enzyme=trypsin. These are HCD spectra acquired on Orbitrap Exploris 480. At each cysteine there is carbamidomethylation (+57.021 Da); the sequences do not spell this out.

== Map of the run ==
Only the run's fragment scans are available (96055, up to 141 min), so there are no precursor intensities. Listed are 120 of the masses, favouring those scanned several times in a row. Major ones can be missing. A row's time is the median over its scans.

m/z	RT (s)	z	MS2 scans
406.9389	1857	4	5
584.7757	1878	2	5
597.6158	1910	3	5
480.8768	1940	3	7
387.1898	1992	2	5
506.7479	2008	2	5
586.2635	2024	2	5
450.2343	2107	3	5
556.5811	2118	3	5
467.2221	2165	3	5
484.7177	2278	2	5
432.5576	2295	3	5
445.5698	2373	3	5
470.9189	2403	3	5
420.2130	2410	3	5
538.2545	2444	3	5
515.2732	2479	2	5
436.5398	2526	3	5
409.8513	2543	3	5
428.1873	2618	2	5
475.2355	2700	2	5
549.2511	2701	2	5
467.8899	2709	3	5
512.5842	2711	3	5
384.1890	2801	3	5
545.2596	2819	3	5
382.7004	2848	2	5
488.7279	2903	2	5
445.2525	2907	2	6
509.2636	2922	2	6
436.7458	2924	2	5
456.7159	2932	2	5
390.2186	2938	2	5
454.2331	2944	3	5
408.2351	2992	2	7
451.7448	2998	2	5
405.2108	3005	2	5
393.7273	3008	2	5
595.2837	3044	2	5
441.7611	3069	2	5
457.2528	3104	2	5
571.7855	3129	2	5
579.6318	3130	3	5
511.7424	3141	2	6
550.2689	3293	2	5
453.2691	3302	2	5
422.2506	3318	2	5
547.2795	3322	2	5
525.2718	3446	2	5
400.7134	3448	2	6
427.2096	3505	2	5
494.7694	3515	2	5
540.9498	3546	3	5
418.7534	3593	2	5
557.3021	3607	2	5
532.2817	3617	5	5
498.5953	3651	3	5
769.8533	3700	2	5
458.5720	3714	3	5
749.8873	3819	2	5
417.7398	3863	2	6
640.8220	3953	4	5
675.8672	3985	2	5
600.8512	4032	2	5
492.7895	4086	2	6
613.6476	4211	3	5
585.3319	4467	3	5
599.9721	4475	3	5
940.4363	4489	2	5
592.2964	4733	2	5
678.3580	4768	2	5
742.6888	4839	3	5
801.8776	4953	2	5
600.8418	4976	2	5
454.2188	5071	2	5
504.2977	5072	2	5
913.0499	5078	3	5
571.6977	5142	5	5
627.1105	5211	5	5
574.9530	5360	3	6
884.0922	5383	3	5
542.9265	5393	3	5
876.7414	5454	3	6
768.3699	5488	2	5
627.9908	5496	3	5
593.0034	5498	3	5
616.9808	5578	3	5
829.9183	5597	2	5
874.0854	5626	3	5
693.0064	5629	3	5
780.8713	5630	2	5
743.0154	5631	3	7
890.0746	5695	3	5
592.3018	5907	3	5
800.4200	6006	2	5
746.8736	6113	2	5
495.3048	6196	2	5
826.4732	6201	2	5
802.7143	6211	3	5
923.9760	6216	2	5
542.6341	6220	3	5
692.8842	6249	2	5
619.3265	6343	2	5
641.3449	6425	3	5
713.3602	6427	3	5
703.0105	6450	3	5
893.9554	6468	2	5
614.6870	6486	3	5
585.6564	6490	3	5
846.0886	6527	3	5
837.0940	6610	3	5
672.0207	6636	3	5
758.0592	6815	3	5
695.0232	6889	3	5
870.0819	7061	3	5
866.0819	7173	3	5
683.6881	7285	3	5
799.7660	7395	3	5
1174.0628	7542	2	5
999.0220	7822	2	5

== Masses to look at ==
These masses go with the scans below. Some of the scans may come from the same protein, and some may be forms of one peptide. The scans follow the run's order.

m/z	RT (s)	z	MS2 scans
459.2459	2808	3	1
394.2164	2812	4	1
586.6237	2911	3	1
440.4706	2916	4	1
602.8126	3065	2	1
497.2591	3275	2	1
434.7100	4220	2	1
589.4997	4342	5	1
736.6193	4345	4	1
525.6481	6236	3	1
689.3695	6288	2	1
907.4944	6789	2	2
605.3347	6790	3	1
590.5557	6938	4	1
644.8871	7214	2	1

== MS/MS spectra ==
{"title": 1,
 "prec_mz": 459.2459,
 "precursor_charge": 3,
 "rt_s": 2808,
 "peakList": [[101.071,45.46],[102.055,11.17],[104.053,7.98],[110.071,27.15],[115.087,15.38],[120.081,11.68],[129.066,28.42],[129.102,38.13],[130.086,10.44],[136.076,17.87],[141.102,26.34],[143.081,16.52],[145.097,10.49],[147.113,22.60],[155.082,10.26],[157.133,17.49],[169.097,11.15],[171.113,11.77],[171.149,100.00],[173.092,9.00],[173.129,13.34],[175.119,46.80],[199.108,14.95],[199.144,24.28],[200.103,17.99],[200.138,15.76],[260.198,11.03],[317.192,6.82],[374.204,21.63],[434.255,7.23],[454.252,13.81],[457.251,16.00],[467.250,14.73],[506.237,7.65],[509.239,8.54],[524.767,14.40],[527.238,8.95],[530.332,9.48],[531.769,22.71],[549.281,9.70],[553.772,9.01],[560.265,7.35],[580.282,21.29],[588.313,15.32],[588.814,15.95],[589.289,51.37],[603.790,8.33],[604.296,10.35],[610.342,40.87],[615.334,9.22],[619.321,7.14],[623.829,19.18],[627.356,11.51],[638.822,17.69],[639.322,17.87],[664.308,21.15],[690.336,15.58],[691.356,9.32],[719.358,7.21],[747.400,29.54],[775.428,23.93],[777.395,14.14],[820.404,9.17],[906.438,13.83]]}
Putative IDs:
* VVEDSVHGVHAAR [90%]
Protein: Hydrolase (RL1064, Q1MKE4, Rhizobium johnstonii)
Fragment matches: 102.06 immonium E; 110.07 immonium H; 171.15 a2; 175.12 y1; 199.14 b2; 317.19 y3; 374.20 y7 2+; 454.25 y4; 467.25 y9 2+; 524.77 y10 2+; 580.28 y11-H2O 2+; 589.29 y11 2+; 610.34 y6; 638.82 y12 2+; 639.32 y12 2+ M+1; 747.40 y7

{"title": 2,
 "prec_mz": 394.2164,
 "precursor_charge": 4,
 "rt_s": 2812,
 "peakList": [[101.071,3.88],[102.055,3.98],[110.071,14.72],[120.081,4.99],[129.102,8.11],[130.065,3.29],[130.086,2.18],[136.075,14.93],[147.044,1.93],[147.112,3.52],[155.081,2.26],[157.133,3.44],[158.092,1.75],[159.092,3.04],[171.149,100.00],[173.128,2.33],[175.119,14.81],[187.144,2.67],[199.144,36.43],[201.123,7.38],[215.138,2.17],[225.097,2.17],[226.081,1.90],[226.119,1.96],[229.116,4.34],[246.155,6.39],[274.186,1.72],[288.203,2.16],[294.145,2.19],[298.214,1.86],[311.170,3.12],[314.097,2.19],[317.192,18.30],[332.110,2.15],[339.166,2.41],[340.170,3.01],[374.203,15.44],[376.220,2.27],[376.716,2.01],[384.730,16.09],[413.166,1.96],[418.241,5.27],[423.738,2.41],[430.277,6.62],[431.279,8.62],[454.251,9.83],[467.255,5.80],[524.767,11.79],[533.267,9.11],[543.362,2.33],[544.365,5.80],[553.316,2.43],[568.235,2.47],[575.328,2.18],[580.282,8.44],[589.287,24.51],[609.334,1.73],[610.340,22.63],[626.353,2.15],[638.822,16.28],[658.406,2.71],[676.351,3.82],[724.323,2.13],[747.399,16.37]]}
Relative to scan 1, the neutral mass is about 198.12 Da heavier. The peaks in common include scan 1's y4, y6, y7, y7 2+, y9 2+, y10 2+, y11 2+ and y12 2+.
Putative IDs:
* VVVVEDSVHGVHAAR [99%]
Protein: Hydrolase (RL1064, Q1MKE4, Rhizobium johnstonii)
Fragment matches: 102.06 immonium E; 110.07 immonium H; 158.09 y1-NH3; 171.15 a2; 175.12 y1; 199.14 b2; 201.12 int. VE-CO; 229.12 int. VE; 246.16 y2; 298.21 b3; 314.10 int. EDS-H2O; 317.19 y3; 332.11 int. EDS; 374.20 y7 2+; 423.74 y8 2+; 454.25 y4; 467.26 y9 2+; 524.77 y10 2+; 553.32 y5; 580.28 y11-H2O 2+; 589.29 y11 2+; 610.34 y6; 638.82 y12 2+; 747.40 y7

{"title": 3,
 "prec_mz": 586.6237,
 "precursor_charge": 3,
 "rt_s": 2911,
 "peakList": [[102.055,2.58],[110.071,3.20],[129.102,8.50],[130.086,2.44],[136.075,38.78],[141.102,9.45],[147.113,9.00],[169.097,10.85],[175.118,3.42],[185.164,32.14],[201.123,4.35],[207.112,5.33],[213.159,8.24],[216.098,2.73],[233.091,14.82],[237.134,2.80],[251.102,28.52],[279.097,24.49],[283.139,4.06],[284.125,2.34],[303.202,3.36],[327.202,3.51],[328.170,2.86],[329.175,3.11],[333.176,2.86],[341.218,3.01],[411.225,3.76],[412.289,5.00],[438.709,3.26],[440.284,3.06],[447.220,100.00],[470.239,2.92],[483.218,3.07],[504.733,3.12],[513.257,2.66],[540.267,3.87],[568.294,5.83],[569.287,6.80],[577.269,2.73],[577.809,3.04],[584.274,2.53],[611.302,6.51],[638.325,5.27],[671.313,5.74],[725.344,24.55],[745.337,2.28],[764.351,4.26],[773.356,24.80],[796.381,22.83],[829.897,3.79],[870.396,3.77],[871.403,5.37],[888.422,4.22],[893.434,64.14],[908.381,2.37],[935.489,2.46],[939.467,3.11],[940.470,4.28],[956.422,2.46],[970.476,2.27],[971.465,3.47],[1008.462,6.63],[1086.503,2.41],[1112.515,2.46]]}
Putative IDs:
* VIGFTGASHSYPAHADK [99%]
Protein: Hydrolase (RL1064, Q1MKE4, Rhizobium johnstonii)
Fragment matches: 110.07 immonium H; 129.10 y1-H2O; 130.09 y1-NH3; 136.08 immonium Y; 147.11 y1; 185.16 a2; 213.16 b2; 216.10 int. GAS; 333.18 y3; 470.24 y4; 504.73 y9-NH3 2+; 638.33 y6; 671.31 y13 2+; 764.35 y15-H2O 2+; 773.36 y15 2+; 829.90 y16 2+; 871.40 y8-NH3; 888.42 y8; 939.47 b10-H2O; 1008.46 y9-NH3; 1112.52 y10
Looks chimeric with: YDPANAETYK, charge 2, m/z 586.26; its peaks: 279.10 b2; 411.23 y3; 540.27 y4; 611.30 y5; 725.34 y6; 796.38 y7; 893.43 y8

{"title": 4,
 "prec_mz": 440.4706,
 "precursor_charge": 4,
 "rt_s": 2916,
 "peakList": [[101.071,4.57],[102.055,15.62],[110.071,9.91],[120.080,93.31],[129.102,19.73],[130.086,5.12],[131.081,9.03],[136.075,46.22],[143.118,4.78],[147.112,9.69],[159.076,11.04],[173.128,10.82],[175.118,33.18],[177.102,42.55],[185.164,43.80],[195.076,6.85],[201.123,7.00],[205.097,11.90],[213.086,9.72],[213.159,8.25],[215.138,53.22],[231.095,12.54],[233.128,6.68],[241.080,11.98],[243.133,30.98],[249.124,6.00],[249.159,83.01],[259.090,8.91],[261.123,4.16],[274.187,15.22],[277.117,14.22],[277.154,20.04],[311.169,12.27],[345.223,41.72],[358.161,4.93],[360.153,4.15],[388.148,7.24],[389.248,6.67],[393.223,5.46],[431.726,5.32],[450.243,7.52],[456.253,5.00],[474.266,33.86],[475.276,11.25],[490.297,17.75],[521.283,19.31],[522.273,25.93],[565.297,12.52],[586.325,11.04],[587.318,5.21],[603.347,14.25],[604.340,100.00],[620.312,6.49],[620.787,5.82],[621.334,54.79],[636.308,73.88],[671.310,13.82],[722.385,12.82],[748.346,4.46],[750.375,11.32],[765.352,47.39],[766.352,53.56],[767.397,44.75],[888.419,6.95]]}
Putative IDs:
* VIGFTGASHSYPAHADK picked at isotope +1 [70%]
Protein: Hydrolase (RL1064, Q1MKE4, Rhizobium johnstonii), if the peptide is right
Fragment matches: 110.07 immonium H; 120.08 immonium F; 129.10 y1-H2O; 130.09 y1-NH3; 136.08 immonium Y; 147.11 y1; 185.16 a2; 213.16 b2; 620.31 y6-H2O; 620.79 y12 2+; 671.31 y13 2+; 888.42 y8

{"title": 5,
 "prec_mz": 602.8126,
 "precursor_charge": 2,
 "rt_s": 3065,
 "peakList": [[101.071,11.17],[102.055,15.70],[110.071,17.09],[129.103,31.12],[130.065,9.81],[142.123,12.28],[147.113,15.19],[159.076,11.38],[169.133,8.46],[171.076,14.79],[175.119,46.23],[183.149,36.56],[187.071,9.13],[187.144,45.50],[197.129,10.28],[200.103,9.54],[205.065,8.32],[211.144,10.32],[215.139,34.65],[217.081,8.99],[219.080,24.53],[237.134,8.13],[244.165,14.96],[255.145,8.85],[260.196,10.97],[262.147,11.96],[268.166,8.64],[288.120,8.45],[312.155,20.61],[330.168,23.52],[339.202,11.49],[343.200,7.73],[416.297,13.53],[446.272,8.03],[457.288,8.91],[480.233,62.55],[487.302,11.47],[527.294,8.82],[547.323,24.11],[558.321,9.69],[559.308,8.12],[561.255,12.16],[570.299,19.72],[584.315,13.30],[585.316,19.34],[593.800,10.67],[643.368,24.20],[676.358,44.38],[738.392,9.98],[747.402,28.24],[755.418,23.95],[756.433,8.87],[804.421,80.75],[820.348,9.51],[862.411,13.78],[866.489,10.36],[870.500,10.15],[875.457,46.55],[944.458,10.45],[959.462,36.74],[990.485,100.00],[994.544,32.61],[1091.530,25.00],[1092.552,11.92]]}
Putative IDs:
* LTDAGAETAISR [99%]
Protein: Hydrolase (RL1064, Q1MKE4, Rhizobium johnstonii)
Fragment matches: 102.06 immonium E; 159.08 int. DA-CO; 175.12 y1; 187.07 int. DA; 187.14 a2; 197.13 b2-H2O; 200.10 int. AGA; 215.14 b2; 217.08 int. TD; 262.15 y2; 288.12 int. TDA; 312.16 b3-H2O; 330.17 b3; 446.27 y4; 547.32 y5; 593.80 precursor-H2O 2+; 676.36 y6; 747.40 y7; 804.42 y8; 875.46 y9; 990.49 y10; 1091.53 y11

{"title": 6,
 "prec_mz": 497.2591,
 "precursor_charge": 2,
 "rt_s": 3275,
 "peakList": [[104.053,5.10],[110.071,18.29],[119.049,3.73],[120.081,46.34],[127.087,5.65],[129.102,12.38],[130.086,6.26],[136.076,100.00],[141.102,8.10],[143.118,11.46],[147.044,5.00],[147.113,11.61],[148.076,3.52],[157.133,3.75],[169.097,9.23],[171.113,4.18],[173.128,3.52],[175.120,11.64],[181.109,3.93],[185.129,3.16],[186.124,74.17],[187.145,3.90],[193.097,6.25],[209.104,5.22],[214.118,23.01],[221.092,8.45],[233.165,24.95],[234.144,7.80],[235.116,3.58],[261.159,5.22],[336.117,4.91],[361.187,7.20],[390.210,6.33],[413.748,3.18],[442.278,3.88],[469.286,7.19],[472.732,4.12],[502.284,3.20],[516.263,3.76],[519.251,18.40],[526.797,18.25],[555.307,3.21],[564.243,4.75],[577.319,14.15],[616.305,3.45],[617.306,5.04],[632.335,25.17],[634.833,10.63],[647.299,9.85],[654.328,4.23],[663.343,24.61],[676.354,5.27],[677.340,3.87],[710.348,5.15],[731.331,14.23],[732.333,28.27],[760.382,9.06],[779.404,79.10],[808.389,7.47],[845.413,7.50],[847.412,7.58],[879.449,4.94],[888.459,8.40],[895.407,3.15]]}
Putative IDs:
* RLDMMLSK [45%]
* NVFIEQSR picked at isotope +1 [20%]
The fragments do not clearly separate these candidates.
Protein: Hydrolase (RL1064, Q1MKE4, Rhizobium johnstonii), if the peptide is right
Fragment matches for the first candidate: 104.05 immonium M; 129.10 y1-H2O; 130.09 y1-NH3; 147.11 y1; 234.14 y2; 516.26 b4; 647.30 b5; 760.38 b6; 847.41 b7

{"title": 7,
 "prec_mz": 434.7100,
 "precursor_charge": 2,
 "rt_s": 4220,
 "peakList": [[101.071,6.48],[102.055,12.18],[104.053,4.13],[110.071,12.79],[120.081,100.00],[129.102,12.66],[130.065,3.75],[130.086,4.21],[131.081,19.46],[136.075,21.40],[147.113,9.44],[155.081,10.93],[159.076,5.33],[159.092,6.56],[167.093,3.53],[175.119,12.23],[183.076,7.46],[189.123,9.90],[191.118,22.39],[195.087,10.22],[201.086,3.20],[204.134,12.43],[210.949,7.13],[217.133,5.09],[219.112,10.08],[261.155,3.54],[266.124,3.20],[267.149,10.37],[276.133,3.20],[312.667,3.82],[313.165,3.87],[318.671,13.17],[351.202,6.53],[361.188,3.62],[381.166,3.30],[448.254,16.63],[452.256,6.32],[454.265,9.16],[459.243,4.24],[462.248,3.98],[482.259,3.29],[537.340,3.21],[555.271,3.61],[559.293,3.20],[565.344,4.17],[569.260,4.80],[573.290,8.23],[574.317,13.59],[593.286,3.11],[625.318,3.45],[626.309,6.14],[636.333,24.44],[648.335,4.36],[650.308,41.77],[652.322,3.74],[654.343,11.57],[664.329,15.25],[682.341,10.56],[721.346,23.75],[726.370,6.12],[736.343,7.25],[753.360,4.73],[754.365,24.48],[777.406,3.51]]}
Putative IDs:
* FAGMTWR [98%]
Protein: Hydrolase (RL1064, Q1MKE4, Rhizobium johnstonii)
Fragment matches: 104.05 immonium M; 120.08 immonium F; 159.09 immonium W; 175.12 y1; 191.12 a2; 219.11 b2; 276.13 b3; 462.25 y3; 593.29 y4; 650.31 y5; 721.35 y6
Looks chimeric with: SAGHWLAEPFGK, charge 3, m/z 433.89; its peaks: 147.11 y1; 159.08 b2; 204.13 y2; 351.20 y3; 448.25 y4; 648.34 y6; 652.32 b6

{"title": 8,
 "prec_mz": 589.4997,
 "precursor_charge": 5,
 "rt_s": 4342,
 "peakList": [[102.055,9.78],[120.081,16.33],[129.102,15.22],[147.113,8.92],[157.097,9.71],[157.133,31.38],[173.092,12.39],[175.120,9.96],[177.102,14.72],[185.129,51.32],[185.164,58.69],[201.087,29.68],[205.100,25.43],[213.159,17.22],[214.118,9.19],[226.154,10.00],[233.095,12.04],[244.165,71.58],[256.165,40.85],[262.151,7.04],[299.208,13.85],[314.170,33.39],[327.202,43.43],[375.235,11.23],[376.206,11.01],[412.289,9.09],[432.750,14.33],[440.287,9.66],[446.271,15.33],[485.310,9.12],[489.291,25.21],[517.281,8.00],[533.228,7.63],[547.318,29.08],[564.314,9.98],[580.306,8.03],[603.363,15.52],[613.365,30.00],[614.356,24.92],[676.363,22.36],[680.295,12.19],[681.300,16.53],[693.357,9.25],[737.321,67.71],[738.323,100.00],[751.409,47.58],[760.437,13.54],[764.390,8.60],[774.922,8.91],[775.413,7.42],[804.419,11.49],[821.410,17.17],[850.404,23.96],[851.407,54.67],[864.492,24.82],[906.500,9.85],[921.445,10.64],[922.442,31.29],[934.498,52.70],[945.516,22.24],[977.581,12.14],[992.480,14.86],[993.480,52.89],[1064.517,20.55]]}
Against scan 5, the neutral mass is about 1738.85 Da heavier. The peaks in common include that scan's y1, y2, y4, y5, y6 and y8.
Putative IDs:
* VIGFTGASHSYPAHADKLTDAGAETAISR [90%]
Protein: Hydrolase (RL1064, Q1MKE4, Rhizobium johnstonii)
Fragment matches: 102.06 immonium E; 120.08 immonium F; 175.12 y1; 185.16 a2; 213.16 b2; 262.15 y2; 375.24 y3; 446.27 y4; 547.32 y5; 676.36 y6; 804.42 y8
Looks chimeric with: IAAALGFDENR, charge 2, m/z 588.80; its peaks: 185.13 b2; 256.17 b3; 327.20 b4; 440.29 b5; 533.23 y4; 680.30 y5; 737.32 y6; 850.40 y7; 921.45 y8; 992.48 y9

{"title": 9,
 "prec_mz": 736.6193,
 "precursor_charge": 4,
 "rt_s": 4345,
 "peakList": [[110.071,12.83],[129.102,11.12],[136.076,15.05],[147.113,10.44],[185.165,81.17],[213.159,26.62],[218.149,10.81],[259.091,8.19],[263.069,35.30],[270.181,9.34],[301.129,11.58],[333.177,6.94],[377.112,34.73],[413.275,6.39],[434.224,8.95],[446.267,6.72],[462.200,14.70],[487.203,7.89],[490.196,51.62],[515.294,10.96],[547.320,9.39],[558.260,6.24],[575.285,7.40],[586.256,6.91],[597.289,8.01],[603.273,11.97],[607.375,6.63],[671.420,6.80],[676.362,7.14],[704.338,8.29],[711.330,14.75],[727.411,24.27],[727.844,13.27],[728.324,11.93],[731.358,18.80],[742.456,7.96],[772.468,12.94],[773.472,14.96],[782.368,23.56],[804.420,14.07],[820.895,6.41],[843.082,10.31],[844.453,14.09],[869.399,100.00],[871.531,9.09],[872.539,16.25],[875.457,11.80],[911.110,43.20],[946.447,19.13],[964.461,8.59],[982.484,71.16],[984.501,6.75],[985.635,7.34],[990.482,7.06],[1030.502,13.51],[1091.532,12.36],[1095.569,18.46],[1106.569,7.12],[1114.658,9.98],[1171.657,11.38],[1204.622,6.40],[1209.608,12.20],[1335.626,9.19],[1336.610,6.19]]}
The same neutral mass as scan 8, at another charge and at about the same time. The peaks in common include that scan's b2, y4, y5, y6 and y8.
Putative IDs:
* VIGFTGASHSYPAHADKLTDAGAETAISR [90%]
Protein: Hydrolase (RL1064, Q1MKE4, Rhizobium johnstonii)
Fragment matches: 110.07 immonium H; 136.08 immonium Y; 185.17 a2; 213.16 b2; 270.18 b3; 446.27 y4; 547.32 y5; 676.36 y6; 704.34 b14-H2O 2+; 804.42 y8; 843.08 y25 3+; 875.46 y9; 911.11 y27 3+; 990.48 y10; 1091.53 y11; 1204.62 y12
Looks chimeric with: M[+15.9949]DNLLSANYTDAK, charge 2, m/z 736.34; its peaks: 147.11 y1; 218.15 y2; 263.07 b2; 333.18 y3; 377.11 b3; 434.22 y4; 490.20 b4; 597.29 y5; 711.33 y6; 782.37 y7; 869.40 y8; 982.48 y9; 1095.57 y10; 1209.61 y11

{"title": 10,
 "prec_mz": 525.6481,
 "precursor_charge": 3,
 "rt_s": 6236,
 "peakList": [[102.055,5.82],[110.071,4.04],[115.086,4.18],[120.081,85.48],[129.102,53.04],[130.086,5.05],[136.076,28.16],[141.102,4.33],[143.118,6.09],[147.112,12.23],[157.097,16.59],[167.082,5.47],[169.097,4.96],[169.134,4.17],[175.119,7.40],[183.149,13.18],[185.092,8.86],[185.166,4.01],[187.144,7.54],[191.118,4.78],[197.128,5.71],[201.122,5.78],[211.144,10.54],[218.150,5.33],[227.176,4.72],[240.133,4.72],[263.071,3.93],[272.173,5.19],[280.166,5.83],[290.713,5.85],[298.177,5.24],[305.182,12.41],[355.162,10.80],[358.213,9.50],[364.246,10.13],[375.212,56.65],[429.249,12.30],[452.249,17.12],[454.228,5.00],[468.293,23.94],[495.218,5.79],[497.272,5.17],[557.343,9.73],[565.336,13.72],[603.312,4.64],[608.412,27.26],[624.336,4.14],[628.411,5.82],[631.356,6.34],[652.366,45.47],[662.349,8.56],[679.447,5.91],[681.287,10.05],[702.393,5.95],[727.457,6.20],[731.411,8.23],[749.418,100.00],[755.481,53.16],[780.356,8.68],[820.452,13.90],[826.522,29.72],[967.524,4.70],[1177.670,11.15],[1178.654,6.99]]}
Putative IDs:
* VGLKPLFAPSIFSAK [99%]
Protein: Hydrolase (RL1064, Q1MKE4, Rhizobium johnstonii)
Fragment matches: 120.08 immonium F; 129.10 a2; 130.09 y1-NH3; 141.10 int. AP-CO; 147.11 y1; 157.10 b2; 167.08 int. PS-H2O; 169.10 int. AP; 183.15 int. PL-CO; 185.09 int. PS; 201.12 y2-NH3; 211.14 int. PL; 218.15 y2; 280.17 int. PSI-H2O; 298.18 int. PSI; 305.18 y3; 358.21 int. PLF; 375.21 y7 2+; 429.25 int. PLFA; 452.25 y4; 565.34 y5; 603.31 int. PSIFSA; 608.41 b6; 652.37 y6; 731.41 y7-H2O; 749.42 y7; 755.48 b7; 820.45 y8; 826.52 b8; 967.52 y9; 1177.67 y11

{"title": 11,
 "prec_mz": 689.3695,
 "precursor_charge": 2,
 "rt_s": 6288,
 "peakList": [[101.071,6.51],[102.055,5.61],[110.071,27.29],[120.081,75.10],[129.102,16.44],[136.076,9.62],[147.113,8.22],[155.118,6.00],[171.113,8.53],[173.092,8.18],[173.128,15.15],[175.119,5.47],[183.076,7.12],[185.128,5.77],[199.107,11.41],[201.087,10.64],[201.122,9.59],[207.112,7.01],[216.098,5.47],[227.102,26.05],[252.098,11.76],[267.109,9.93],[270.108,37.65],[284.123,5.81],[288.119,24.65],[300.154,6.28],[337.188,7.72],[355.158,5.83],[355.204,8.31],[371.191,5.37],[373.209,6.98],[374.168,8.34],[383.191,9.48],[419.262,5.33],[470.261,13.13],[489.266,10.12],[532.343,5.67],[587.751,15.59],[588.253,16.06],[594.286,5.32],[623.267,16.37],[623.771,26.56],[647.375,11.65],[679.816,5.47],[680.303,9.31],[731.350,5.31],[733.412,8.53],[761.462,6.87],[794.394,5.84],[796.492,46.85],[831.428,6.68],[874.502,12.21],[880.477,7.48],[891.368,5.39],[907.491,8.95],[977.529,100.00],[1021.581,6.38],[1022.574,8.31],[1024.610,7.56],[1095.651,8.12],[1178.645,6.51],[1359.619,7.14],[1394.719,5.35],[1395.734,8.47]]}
Putative IDs:
* EASIPFSASLLDK [99%]
Protein: Hydrolase (RL1064, Q1MKE4, Rhizobium johnstonii)
Fragment matches: 102.06 a1; 120.08 immonium F; 129.10 y1-H2O; 147.11 y1; 173.09 a2; 183.08 b2-H2O; 201.09 b2; 270.11 b3-H2O; 288.12 b3; 383.19 b4-H2O; 489.27 y9 2+; 733.41 y7; 880.48 y8; 977.53 y9
Looks chimeric with: HEVEVHCPADAIPEFFNIDLSGKK, charge 4, m/z 688.84; its peaks: 267.11 b2; 419.26 y4; 532.34 y5; 594.29 b5; 647.38 y6; 731.35 b6; 874.50 y8

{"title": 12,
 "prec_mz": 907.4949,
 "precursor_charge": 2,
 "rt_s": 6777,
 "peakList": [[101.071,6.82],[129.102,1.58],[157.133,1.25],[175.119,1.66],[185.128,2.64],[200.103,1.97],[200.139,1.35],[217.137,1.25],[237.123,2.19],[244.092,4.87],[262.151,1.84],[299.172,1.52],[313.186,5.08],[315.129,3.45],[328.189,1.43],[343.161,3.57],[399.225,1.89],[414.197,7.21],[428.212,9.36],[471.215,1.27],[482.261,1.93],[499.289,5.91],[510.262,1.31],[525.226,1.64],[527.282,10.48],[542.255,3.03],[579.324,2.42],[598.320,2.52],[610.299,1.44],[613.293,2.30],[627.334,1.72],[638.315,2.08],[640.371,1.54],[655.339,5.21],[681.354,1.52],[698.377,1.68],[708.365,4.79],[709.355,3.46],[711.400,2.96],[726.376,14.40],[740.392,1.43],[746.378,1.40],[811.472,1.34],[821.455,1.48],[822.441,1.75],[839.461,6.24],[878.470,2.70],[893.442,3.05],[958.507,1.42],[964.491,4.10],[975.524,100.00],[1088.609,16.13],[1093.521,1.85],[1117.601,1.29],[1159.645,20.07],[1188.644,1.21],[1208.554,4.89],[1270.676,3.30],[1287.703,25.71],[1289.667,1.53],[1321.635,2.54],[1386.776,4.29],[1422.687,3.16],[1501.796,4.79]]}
Putative IDs:
* LAQDVQAIPGIEFAVSR [98%]
Protein: Hydrolase (RL1064, Q1MKE4, Rhizobium johnstonii)
Fragment matches: 101.07 immonium Q; 157.13 a2; 175.12 y1; 185.13 b2; 200.10 int. AQ; 244.09 int. QD; 262.15 y2; 299.17 int. VQA; 313.19 b3; 315.13 int. AQD; 343.16 int. QDV; 414.20 int. AQDV; 428.21 b4; 471.22 int. QDVQ; 499.29 a5; 527.28 b5; 579.32 y5; 638.32 b6-NH3; 655.34 b6; 708.37 y6; 709.36 b7-NH3; 726.38 b7; 821.46 y7; 822.44 b8-NH3; 839.46 b8; 878.47 y8; 975.52 y9; 1088.61 y10; 1159.65 y11; 1270.68 y12-NH3; 1287.70 y12; 1386.78 y13; 1501.80 y14
Looks chimeric with: TYQTLDEAFQDLASGR, charge 2, m/z 907.93; its peaks: 746.38 y7; 893.44 y8; 1093.52 y10; 1208.55 y11; 1321.64 y12; 1422.69 y13

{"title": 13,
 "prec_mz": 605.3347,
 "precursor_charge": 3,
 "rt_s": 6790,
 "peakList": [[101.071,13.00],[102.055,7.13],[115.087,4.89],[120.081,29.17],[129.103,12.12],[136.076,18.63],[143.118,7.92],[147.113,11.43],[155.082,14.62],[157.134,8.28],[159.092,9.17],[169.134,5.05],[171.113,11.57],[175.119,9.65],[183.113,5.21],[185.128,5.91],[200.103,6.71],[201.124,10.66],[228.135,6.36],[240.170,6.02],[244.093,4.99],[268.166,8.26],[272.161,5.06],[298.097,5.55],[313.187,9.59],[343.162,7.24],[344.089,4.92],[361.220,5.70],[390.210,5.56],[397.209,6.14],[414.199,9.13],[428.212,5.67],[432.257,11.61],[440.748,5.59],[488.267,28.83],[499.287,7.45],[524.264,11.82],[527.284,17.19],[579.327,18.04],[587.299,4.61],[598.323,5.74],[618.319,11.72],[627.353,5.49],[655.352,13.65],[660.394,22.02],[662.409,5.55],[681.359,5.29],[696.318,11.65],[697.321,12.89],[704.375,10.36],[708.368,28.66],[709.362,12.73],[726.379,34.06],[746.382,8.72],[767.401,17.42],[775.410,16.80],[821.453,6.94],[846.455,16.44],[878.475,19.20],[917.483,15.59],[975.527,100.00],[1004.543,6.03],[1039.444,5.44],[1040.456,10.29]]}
Same neutral mass as scan 12, in a different charge state and at about the same time. The peaks in common include that scan's b5, b7, y1, y5, y6, y7, y8 and y9.
Putative IDs:
* LAQDVQAIPGIEFAVSR [99%]
Protein: Hydrolase (RL1064, Q1MKE4, Rhizobium johnstonii)
Fragment matches: 101.07 immonium Q; 102.06 immonium E; 120.08 immonium F; 143.12 int. GI-CO; 155.08 int. PG; 157.13 a2; 171.11 int. GI; 175.12 y1; 185.13 b2; 200.10 int. AQ; 244.09 int. QD; 268.17 int. IPG; 313.19 b3; 343.16 int. QDV; 361.22 y3; 397.21 int. PGIE; 414.20 int. AQDV; 428.21 b4; 432.26 y4; 488.27 y9 2+; 527.28 b5; 579.33 y5; 708.37 y6; 726.38 b7; 821.45 y7; 878.48 y8; 975.53 y9
Looks chimeric with: QVSLAQASLAAAVQQMAK, charge 3, m/z 605.66; its peaks: 147.11 y1; 228.14 b2; 499.29 b5; 704.38 y6; 775.41 y7; 846.46 y8; 917.48 y9

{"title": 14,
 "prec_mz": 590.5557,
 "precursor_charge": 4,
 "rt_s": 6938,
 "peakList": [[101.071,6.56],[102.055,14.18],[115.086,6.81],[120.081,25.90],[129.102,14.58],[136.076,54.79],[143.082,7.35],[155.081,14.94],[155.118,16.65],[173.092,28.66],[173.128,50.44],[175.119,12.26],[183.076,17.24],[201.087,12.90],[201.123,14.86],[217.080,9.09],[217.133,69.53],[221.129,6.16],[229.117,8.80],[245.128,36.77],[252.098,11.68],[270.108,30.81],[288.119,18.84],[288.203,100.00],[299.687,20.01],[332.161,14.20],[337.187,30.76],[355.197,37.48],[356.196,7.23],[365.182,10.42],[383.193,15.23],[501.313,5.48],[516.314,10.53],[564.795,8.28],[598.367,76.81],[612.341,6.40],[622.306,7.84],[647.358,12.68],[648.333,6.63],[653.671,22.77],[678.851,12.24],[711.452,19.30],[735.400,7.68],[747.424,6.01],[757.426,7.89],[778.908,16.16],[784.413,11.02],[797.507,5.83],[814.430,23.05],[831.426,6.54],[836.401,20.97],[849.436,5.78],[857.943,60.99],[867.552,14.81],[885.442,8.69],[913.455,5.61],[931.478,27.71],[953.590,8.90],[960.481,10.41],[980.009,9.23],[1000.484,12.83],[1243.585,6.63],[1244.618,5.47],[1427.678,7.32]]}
Compared with scan 11, this peptide measures about 981.47 Da heavier. Shared peaks include scan 11's b2 and b3. Shifted by that mass, divided by the ion's charge: that scan's y9 2+ to 980.01 (y17 2+ here).
Putative IDs:
* EASIPFSASLLDKSEHMLDLR [99%]
Protein: Hydrolase (RL1064, Q1MKE4, Rhizobium johnstonii)
Fragment matches: 102.06 a1; 120.08 immonium F; 173.09 a2; 173.13 int. SI-CO; 175.12 y1; 183.08 b2-H2O; 201.09 b2; 201.12 int. SI; 217.08 int. SE; 217.13 int. PF-CO; 245.13 int. PF; 270.11 b3-H2O; 288.12 b3; 288.20 y2; 332.16 int. PFS; 383.19 b4-H2O; 516.31 y4; 564.80 y9 2+; 622.31 y10 2+; 647.36 y5; 653.67 y17 3+; 678.85 y11 2+; 778.91 y13 2+; 784.41 y6; 814.43 y14 2+; 849.44 y15-NH3 2+; 857.94 y15 2+; 913.46 y7; 931.48 y16 2+; 980.01 y17 2+; 1000.48 y8
Looks chimeric with: LDIAAQYQGVIPVNIR, charge 3, m/z 590.67; its peaks: 229.12 b2; 501.31 y4; 598.37 y5; 711.45 y6; 960.48 b9

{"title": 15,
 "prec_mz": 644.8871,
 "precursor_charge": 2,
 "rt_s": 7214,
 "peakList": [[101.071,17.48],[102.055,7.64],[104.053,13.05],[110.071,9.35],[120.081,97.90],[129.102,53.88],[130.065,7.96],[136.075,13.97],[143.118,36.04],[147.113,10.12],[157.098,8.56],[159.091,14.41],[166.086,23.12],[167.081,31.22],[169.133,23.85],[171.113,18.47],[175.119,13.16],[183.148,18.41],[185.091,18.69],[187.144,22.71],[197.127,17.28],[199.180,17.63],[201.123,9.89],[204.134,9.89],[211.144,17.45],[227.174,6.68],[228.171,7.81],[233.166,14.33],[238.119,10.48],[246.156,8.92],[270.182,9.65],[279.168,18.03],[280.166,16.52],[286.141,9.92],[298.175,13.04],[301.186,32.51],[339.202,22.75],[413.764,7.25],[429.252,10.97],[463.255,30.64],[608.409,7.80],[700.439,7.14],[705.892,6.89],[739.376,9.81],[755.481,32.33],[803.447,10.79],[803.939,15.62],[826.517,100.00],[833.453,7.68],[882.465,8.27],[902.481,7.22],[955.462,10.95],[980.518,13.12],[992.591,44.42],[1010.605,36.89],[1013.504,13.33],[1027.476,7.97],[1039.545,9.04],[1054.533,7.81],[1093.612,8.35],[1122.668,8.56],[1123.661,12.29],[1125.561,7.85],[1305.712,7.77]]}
Relative to scan 10, this peptide measures about 286.16 Da lighter. Recurring here: scan 10's b2, b6, b7 and b8. Moved by the same mass: scan 10's y4 to 166.09 (y1 here), y5 to 279.17 (y2 here), y7 to 463.26 (y4 here).
Putative IDs:
* VGLKPLFAPSIF [99%]
Protein: Hydrolase (RL1064, Q1MKE4, Rhizobium johnstonii)
Fragment matches: 120.08 immonium F; 129.10 a2; 143.12 int. GL-CO; 157.10 b2; 166.09 y1; 167.08 int. PS-H2O; 171.11 int. GL; 183.15 int. PL-CO; 185.09 int. PS; 201.12 int. SI; 211.14 int. PL; 270.18 b3; 279.17 y2; 280.17 int. PSI-H2O; 298.18 int. PSI; 413.76 b8 2+; 429.25 int. PLFA; 463.26 y4; 608.41 b6; 755.48 b7; 826.52 b8; 992.59 b10-H2O; 1010.61 b10

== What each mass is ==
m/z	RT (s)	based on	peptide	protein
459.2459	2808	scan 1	VVEDSVHGVHAAR	Hydrolase (Q1MKE4)
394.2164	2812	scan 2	VVVVEDSVHGVHAAR	Hydrolase (Q1MKE4)
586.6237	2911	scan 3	VIGFTGASHSYPAHADK	Hydrolase (Q1MKE4)
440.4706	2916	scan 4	VIGFTGASHSYPAHADK picked at isotope +1 (uncertain)	Hydrolase (Q1MKE4), if the peptide is right
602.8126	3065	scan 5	LTDAGAETAISR	Hydrolase (Q1MKE4)
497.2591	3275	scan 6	RLDMMLSK (only a guess)	Hydrolase (Q1MKE4), if the peptide is right
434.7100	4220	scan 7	FAGMTWR	Hydrolase (Q1MKE4)
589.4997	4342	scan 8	VIGFTGASHSYPAHADKLTDAGAETAISR	Hydrolase (Q1MKE4)
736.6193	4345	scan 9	VIGFTGASHSYPAHADKLTDAGAETAISR	Hydrolase (Q1MKE4)
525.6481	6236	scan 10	VGLKPLFAPSIFSAK	Hydrolase (Q1MKE4)
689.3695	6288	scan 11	EASIPFSASLLDK	Hydrolase (Q1MKE4)
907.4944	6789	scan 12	LAQDVQAIPGIEFAVSR	Hydrolase (Q1MKE4)
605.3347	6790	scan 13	LAQDVQAIPGIEFAVSR	Hydrolase (Q1MKE4)
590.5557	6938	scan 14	EASIPFSASLLDKSEHMLDLR	Hydrolase (Q1MKE4)
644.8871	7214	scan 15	VGLKPLFAPSIF	Hydrolase (Q1MKE4)

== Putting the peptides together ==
- Scans 1, 2, 3, 5, 7, 8, 9, 10, 11, 12, 13, 14 and 15: 11 peptides of Hydrolase (RL1064, Q1MKE4, Rhizobium johnstonii). These scans cover residues 46-52, 61-98, 121-135, 163-177 and 183-211 of its 229 residues. Scans 4 and 6 may belong here too.